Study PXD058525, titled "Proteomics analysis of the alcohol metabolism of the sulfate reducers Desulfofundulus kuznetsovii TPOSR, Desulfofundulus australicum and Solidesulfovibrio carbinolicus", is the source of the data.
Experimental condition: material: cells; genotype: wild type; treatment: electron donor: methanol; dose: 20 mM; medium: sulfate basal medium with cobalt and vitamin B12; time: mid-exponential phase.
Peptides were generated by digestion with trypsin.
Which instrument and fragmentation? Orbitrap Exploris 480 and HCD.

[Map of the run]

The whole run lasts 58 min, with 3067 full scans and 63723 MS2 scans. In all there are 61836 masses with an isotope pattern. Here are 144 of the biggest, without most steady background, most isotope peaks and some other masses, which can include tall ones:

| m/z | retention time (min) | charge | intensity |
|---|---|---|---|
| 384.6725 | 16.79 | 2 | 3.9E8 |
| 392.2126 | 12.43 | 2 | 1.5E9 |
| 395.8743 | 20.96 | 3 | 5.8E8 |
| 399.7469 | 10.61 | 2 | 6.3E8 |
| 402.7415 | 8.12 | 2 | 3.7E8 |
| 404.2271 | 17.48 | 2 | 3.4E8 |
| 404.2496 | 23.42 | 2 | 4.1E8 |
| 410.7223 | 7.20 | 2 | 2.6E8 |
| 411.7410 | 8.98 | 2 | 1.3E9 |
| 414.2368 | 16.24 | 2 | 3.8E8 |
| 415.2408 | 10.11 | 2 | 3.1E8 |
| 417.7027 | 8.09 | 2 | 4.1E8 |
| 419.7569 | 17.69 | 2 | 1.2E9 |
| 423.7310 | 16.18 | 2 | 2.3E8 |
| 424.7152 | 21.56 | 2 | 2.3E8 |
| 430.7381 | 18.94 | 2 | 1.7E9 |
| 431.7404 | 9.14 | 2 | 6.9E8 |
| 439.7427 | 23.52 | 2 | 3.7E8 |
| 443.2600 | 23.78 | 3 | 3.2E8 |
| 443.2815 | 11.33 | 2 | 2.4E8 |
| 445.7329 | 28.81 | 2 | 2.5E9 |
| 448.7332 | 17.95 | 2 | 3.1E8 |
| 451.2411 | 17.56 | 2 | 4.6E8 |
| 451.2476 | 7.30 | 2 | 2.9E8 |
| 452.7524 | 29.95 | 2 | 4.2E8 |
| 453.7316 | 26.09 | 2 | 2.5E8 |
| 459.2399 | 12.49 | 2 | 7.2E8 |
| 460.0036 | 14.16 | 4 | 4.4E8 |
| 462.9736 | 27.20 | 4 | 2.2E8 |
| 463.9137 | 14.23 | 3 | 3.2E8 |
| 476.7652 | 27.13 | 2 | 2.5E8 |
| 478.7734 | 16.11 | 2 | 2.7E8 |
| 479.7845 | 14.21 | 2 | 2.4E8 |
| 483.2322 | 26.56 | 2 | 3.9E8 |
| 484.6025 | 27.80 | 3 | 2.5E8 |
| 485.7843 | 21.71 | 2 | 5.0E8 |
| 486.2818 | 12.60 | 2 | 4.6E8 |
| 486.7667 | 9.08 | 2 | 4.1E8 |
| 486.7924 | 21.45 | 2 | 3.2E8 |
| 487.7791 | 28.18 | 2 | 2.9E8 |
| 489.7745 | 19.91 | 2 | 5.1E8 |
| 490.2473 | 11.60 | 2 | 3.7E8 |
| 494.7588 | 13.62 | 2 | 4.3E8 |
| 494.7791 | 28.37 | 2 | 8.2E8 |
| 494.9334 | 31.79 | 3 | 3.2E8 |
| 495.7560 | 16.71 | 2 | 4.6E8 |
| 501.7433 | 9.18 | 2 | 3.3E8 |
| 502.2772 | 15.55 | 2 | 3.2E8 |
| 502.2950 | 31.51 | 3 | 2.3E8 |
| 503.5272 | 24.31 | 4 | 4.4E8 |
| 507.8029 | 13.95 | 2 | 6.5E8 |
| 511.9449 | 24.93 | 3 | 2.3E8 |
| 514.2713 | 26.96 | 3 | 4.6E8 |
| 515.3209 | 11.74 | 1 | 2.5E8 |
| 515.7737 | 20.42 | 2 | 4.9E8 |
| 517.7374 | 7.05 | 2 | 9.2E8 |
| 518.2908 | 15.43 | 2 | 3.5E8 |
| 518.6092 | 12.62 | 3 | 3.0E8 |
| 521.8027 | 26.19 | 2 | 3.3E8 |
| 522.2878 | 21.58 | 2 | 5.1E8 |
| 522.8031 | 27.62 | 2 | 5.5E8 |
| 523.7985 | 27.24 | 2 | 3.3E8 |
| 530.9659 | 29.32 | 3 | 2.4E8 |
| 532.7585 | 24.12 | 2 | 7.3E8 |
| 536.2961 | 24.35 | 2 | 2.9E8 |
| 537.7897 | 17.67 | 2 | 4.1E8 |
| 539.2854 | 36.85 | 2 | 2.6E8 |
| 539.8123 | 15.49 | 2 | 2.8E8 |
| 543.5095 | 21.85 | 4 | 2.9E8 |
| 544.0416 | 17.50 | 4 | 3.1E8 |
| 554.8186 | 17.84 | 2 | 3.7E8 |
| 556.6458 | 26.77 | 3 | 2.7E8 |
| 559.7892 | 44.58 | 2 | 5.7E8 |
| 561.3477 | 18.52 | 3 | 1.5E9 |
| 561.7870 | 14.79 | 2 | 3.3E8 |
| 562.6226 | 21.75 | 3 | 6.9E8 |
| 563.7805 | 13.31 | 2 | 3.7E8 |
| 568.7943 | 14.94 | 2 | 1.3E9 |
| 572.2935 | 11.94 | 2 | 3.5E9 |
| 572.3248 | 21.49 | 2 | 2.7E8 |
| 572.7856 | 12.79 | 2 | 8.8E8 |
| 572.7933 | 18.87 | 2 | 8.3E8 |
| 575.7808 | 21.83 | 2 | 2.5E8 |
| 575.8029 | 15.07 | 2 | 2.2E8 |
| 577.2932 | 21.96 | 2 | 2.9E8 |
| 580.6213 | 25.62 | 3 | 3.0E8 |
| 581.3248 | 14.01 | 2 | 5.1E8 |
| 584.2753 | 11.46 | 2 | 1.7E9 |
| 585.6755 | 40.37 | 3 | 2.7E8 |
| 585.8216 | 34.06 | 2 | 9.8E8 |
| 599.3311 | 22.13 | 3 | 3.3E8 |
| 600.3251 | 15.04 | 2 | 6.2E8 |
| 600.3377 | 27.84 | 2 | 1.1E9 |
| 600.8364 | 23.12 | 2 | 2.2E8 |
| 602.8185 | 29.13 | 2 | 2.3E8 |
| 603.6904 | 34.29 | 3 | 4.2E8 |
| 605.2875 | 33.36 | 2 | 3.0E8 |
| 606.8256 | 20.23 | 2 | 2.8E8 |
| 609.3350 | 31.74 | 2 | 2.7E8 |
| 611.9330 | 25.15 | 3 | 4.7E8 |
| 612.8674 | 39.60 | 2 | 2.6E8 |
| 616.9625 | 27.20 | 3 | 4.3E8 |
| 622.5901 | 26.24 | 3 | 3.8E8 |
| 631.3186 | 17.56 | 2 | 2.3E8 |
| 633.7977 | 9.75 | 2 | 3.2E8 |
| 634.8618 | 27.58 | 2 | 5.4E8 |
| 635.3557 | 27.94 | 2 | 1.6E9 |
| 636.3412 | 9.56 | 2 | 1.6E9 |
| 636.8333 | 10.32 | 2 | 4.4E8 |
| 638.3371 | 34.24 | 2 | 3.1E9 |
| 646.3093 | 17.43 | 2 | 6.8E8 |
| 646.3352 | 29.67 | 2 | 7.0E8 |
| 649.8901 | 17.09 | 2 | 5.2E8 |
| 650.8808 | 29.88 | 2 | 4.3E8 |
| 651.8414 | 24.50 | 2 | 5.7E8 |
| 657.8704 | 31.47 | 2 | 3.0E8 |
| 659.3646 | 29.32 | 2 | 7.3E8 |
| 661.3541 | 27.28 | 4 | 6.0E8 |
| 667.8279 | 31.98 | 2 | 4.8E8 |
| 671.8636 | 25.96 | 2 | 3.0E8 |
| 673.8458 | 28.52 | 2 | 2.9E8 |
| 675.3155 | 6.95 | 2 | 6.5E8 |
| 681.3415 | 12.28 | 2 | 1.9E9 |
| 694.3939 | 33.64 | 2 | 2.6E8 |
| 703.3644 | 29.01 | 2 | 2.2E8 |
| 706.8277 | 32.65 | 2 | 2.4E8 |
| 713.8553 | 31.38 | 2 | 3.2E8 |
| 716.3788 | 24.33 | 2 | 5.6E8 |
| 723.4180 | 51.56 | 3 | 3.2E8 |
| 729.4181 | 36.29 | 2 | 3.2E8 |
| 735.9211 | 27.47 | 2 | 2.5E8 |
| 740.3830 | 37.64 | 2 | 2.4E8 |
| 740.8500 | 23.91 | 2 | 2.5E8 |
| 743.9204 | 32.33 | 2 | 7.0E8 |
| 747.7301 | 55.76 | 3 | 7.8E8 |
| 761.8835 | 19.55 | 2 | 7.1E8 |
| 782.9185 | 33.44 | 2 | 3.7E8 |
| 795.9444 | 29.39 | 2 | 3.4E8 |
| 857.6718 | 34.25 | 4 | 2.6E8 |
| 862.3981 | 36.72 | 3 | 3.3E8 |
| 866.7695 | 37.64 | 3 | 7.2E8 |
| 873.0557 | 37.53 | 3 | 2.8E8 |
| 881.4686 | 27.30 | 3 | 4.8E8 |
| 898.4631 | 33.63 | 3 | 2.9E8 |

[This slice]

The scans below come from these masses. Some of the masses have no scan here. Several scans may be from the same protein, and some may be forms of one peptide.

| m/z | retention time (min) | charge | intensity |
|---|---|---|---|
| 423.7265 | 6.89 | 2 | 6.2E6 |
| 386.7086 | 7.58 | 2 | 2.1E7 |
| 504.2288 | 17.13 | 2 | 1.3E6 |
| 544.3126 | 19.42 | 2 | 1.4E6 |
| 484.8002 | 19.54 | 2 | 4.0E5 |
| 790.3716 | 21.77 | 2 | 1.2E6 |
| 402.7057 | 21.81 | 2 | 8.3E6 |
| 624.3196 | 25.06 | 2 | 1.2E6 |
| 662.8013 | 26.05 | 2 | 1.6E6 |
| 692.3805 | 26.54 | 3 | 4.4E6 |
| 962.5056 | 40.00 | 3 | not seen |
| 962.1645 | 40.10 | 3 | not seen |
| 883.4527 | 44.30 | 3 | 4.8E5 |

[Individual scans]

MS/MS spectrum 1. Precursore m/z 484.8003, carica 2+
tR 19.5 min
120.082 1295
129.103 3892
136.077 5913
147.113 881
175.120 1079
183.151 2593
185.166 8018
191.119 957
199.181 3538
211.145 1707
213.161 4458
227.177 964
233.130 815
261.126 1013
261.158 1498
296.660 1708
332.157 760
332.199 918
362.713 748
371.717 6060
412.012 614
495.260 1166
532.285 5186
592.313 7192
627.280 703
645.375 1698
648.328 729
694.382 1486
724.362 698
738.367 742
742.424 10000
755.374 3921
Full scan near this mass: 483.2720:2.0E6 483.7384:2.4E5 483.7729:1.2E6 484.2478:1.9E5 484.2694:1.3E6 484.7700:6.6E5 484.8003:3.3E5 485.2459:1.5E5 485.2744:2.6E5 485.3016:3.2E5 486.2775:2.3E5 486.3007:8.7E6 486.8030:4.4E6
Ion assignments: 175.120 y1 +R, 532.285 y5, 645.375 y6 +L, 742.424 y7 +P, 371.717 y7(2+), 227.177 b2 +II, 362.713 y7-H2O(2+), 199.181 a2
Proposed peptide: IIPLSQAAR (0.80); or another sequence or form (0.20)

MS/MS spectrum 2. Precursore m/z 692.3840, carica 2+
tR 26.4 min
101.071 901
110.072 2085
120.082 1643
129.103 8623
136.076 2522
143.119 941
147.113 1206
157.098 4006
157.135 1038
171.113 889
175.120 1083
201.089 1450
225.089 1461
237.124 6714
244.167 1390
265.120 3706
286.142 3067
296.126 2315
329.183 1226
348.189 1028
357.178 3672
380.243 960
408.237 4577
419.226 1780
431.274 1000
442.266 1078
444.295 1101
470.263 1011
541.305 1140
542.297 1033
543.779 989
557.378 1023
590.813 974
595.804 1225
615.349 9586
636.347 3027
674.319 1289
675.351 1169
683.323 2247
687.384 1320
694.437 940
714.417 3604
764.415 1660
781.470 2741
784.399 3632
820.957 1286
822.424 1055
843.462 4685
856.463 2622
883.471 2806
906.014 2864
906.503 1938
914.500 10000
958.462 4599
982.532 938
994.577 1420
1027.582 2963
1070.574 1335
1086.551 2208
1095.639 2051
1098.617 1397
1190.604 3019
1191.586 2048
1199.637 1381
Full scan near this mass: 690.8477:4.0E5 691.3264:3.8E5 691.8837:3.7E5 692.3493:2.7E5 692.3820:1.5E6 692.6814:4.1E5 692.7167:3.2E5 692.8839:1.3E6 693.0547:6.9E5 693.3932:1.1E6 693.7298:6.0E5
Ion assignments: 147.113 y1 +K, 348.189 y4 +SGG, 419.226 y5 +A, 615.349 y7 +PV, 714.417 y8 +V, 843.462 y9 +E, 914.500 y10 +A, 1027.582 y11 +L, 1098.617 y12 +A, 157.098 b2 +GV, 286.142 b3 +E, 357.178 b4 +A, 470.263 b5 +L, 541.305 b6 +A, 129.103 a2, 329.183 a4, 442.266 a5
Proposed peptide: GVEALAEVPVASGGK (0.99)

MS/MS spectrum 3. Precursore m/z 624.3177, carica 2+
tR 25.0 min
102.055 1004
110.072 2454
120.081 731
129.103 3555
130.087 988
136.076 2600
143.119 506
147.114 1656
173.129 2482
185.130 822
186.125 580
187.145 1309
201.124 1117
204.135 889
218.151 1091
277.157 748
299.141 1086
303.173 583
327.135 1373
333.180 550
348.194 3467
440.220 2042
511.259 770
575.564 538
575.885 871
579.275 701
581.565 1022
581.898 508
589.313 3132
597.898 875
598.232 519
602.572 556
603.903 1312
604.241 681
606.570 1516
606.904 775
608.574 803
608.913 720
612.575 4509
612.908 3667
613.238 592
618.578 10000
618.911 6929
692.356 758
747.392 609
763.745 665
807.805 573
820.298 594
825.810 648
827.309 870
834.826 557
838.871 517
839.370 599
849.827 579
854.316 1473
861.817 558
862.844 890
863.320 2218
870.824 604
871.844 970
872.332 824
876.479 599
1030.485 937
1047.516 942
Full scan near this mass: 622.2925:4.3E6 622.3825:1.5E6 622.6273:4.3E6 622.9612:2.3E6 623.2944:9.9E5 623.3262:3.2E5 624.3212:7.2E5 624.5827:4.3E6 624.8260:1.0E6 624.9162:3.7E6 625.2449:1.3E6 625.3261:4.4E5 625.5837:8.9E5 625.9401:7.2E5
Ion assignments: -
Proposed peptide: unassigned

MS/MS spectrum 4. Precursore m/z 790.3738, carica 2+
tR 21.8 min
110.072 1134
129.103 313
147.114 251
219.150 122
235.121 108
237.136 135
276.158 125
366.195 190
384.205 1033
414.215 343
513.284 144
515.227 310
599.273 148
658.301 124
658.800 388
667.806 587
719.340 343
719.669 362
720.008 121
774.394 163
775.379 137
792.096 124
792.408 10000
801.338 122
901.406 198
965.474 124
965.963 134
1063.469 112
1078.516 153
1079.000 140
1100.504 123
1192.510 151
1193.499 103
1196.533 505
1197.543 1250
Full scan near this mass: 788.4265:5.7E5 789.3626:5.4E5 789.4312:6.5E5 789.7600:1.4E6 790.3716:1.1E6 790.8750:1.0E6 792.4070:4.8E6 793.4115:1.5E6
Ion assignments: 147.114 y1 +K, 276.158 y2 +E, 1196.533 y10, 384.205 b3 +FVH, 129.103 y1-H2O, 658.301 y11-H2O(2+), 366.195 b3-H2O, 219.150 a2, 110.072 immonium H
Proposed peptide: FVHPDTSYDELEK (0.90)

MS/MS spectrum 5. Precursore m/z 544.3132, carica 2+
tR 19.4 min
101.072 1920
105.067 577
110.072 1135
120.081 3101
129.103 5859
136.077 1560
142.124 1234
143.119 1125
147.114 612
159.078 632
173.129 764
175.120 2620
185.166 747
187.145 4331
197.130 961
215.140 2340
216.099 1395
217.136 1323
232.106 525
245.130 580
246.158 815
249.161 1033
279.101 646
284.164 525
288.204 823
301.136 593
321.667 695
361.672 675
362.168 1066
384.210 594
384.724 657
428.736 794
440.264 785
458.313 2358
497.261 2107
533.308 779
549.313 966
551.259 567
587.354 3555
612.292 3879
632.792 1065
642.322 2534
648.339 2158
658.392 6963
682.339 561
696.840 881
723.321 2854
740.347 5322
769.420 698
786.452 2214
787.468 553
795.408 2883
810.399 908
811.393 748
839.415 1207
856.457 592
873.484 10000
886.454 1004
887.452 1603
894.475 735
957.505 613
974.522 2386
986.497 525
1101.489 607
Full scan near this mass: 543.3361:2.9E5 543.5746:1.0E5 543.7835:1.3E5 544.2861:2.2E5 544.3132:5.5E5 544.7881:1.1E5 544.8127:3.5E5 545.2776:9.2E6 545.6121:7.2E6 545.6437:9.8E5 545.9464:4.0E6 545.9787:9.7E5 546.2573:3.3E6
Ion assignments: 175.120 y1 +R, 288.204 y2 +L, 458.313 y4 +AV, 587.354 y5 +E, 658.392 y6 +A, 786.452 y7 +Q, 873.484 y8 +S, 974.522 y9 +T, 215.140 b2 +LT, 769.420 y7-NH3, 384.724 y7-H2O(2+), 856.457 y8-NH3, 428.736 y8-NH3(2+), 957.505 y9-NH3, 197.130 b2-H2O, 284.164 b3-H2O, 187.145 a2, 216.099 int. SQ, 101.072 immonium Q
Proposed peptide: LTSQAEAVLR (0.99)
Probably mixed in: AGLKYDFVQDNHAR (3+), giving 246.158 y2, 497.261 y4, 533.308 b5, 612.292 y5, 648.339 b6, 740.347 y6, 795.408 b7, 839.415 y7, 894.475 b8

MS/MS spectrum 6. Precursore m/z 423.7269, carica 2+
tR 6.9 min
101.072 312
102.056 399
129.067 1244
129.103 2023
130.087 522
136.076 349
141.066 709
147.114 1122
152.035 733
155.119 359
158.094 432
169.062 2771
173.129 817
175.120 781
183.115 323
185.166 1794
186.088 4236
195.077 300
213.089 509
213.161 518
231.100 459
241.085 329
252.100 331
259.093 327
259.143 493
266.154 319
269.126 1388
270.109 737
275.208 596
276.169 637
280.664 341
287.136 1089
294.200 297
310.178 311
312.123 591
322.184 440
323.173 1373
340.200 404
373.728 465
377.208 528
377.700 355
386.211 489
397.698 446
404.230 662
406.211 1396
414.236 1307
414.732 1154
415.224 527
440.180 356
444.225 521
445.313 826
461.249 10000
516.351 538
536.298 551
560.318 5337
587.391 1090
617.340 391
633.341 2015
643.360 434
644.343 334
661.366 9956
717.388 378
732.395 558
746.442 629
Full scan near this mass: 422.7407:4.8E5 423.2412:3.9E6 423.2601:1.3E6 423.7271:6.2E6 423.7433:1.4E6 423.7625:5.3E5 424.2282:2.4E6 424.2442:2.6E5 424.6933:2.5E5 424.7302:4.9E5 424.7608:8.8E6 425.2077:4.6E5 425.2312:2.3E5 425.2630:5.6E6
Ion assignments: 175.120 y1 +R, 276.169 y2 +T, 404.230 y3 +Q, 461.249 y4 +G, 560.318 y5 +V, 280.664 y5(2+), 661.366 y6 +T, 186.088 b2 +GQ, 287.136 b3 +T, 444.225 y4-NH3, 643.360 y6-H2O, 644.343 y6-NH3, 322.184 y6-H2O(2+), 169.062 b2-NH3, 269.126 b3-H2O, 270.109 b3-NH3, 158.094 a2, 259.143 a3, 101.072 immonium Q
Proposed peptide: GQTVGQTR (0.99)

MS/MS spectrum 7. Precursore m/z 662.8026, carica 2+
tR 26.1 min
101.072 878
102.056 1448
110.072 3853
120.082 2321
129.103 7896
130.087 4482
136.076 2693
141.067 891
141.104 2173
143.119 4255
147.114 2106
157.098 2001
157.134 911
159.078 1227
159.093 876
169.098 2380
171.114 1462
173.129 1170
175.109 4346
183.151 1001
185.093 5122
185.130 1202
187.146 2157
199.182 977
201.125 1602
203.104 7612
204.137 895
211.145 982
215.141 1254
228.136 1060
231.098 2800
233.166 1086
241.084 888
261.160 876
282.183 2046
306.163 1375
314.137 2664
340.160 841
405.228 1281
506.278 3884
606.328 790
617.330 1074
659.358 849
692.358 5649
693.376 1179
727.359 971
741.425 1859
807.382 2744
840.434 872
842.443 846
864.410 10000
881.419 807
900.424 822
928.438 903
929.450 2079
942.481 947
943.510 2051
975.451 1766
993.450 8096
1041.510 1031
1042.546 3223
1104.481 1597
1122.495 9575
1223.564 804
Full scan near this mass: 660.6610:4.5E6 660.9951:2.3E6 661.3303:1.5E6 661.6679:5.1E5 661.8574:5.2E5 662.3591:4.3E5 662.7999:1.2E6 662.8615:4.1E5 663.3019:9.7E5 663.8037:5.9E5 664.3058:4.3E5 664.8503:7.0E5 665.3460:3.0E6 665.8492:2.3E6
Ion assignments: 306.163 y2 +MR, 405.228 y3 +V, 506.278 y4 +T, 692.358 y5 +W, 807.382 y6 +D, 864.410 y7 +G, 993.450 y8 +E, 1122.495 y9 +E, 203.104 b2 +TT, 1104.481 y9-H2O, 185.093 b2-H2O, 314.137 b3-H2O, 175.109 a2, 173.129 int. TV-CO, 201.125 int. TV, 231.098 int. TE, 102.056 immonium E, 159.093 immonium W
Proposed peptide: TTEEGDWTVMR (0.99)

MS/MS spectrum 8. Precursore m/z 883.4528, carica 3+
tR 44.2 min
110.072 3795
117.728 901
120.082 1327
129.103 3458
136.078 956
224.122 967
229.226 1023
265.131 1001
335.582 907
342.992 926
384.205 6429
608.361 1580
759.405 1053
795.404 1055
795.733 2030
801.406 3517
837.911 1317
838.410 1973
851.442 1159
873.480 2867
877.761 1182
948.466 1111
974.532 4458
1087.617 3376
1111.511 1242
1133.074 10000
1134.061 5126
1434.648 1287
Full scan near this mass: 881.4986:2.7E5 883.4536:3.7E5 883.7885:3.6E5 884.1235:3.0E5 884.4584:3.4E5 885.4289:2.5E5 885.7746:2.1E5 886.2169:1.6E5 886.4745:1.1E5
Ion assignments: 873.480 y8, 974.532 y9 +T, 1087.617 y10 +L, 608.361 y11(2+) +K, 1133.074 y20(2+), 801.406 y21(3+) +H, 384.205 b3 +FVH, 837.911 b14(2+), 110.072 immonium H, 120.082 immonium F, 136.078 immonium Y, 838.410 b14(2+) isotope
Proposed peptide: FVHPDTSYDELEKLTSQAEAVLR (0.90)

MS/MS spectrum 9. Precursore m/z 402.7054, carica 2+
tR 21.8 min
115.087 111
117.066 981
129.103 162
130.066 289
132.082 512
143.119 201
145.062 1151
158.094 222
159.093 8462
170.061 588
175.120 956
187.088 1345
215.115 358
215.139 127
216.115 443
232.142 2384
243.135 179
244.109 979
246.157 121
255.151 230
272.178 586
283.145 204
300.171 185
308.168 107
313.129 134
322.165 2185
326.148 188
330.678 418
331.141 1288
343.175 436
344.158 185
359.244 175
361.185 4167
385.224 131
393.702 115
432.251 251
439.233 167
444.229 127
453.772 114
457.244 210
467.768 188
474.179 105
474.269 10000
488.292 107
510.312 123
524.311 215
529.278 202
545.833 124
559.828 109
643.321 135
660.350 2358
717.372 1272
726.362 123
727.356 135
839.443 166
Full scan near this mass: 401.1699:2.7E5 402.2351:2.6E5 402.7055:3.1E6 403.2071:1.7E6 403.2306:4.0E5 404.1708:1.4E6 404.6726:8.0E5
Ion assignments: 175.120 y1 +R, 232.142 y2 +G, 361.185 y3 +E, 474.269 y4 +L, 660.350 y5 +W, 330.678 y5(2+), 717.372 y6 +G, 145.062 b2 +SG, 331.141 b3 +W, 444.229 b4 +L, 158.094 y1-NH3, 215.115 y2-NH3, 343.175 y3-H2O, 344.158 y3-NH3, 457.244 y4-NH3, 643.321 y5-NH3, 322.165 y5-NH3(2+), 313.129 b3-H2O, 117.066 a2, 393.702 precursor-H2O(2+), 215.139 int. LE-CO, 216.115 int. GW-CO, 243.135 int. LE, 244.109 int. GW, 272.178 int. WL-CO, 300.171 int. WL, 159.093 immonium W
Proposed peptide: SGWLEGR (0.99)

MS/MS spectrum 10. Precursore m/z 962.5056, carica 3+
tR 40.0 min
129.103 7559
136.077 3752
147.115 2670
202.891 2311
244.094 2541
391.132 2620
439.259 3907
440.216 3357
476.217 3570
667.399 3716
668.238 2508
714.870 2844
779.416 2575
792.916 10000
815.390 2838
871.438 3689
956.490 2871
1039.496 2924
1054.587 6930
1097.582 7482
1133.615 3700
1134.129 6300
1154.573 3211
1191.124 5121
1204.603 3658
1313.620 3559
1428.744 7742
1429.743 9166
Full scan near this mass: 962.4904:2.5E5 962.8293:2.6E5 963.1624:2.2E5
Ion assignments: 667.399 y7, 1097.582 y11, 1428.744 y14 +PYA, 714.870 y14(2+), 1054.587 y20(2+), 1133.615 y22(2+) +GT, 1191.124 y23(2+) +D, 244.094 b3 +GAD, 391.132 b4 +M[Oxidation], 440.216 b5-CH4SO, 956.490 precursor-NH3(3+), 439.259 int. PLLD, 136.077 immonium Y, 1429.743 y14 isotope
Proposed peptide: GADM[Oxidation]LDGTPLLDIKPYAPAFDAPAGPVR isolated at M+1 (0.90)

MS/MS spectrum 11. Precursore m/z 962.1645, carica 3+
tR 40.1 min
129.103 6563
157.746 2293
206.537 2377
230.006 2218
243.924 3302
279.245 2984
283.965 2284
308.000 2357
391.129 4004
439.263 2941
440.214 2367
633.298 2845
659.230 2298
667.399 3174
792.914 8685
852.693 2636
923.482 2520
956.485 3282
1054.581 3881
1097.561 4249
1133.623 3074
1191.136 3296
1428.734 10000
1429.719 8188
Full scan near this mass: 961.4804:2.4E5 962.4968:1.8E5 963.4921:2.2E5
Ion assignments: 667.399 y7, 1428.734 y14, 1054.581 y20(2+), 1133.623 y22(2+) +GT, 1191.136 y23(2+) +D, 391.129 b4, 440.214 b5-CH4SO, 956.485 precursor-NH3(3+)
Proposed peptide: GADM[Oxidation]LDGTPLLDIKPYAPAFDAPAGPVR (0.90)

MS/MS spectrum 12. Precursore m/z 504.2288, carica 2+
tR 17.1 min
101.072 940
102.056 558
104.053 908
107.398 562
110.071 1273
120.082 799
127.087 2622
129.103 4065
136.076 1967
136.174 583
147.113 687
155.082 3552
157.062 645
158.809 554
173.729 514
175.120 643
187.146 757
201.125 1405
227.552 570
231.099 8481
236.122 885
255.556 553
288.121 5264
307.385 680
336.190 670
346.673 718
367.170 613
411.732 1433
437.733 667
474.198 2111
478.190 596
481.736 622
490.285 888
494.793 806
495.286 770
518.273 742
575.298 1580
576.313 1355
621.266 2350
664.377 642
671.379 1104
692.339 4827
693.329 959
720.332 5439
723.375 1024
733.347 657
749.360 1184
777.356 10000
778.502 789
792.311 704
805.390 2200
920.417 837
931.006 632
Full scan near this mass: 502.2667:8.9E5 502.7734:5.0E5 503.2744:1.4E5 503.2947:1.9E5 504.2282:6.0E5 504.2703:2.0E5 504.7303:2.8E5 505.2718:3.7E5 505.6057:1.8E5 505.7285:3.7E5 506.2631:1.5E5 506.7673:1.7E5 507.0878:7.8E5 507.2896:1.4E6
Ion assignments: 231.099 y2 +PD, 288.121 y3 +G, 805.390 y7, 920.417 y8 +D, 474.198 b4, 621.266 b5 +F, 720.332 b6 +V, 777.356 b7 +G, 692.339 a6, 749.360 a7, 127.087 int. GP-CO, 155.082 int. GP, 518.273 int. DRFV, 120.082 immonium F
Proposed peptide: SDDRFVGPD (0.99)

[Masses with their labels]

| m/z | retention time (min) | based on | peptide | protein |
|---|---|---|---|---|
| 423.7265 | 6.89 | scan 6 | GQTVGQTR | tsaA |
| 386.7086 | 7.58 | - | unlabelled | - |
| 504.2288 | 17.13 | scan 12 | SDDRFVGPD | tsaA |
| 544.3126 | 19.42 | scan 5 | LTSQAEAVLR | serS |
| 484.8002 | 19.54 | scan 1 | IIPLSQAAR (uncertain) | Multidrug transporter AcrB (A0A4P6HP07), if the peptide is right |
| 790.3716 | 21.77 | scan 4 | FVHPDTSYDELEK | serS |
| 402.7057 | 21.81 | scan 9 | SGWLEGR | tsaA |
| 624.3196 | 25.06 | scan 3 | unlabelled | - |
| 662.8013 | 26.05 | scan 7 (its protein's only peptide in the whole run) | TTEEGDWTVMR | Uncharacterized protein (A0A4P6HIH7) (rests on one peptide) |
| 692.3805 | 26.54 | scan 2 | GVEALAEVPVASGGK | Multidrug transporter AcrB (A0A4P6HP07) |
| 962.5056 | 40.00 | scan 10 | GADM[Oxidation]LDGTPLLDIKPYAPAFDAPAGPVR isolated at M+1 | tsaA |
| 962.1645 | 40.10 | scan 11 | GADM[Oxidation]LDGTPLLDIKPYAPAFDAPAGPVR | tsaA |
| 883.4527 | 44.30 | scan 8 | FVHPDTSYDELEKLTSQAEAVLR | serS |

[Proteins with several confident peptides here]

- Scans 4, 5 and 8: 3 peptides of Serine--tRNA ligase (serS, A0A4V0YRA5, Solidesulfovibrio carbinolicus). These scans cover residues 288-310 of its 429 residues.
- Scans 6, 9, 10, 11 and 12: 4 peptides of tRNA (N6-threonylcarbamoyladenosine(37)-N6)-methyltransferase TrmO (tsaA, A0A4P6HP69, Solidesulfovibrio carbinolicus). These scans cover residues 116-167 of its 167 residues.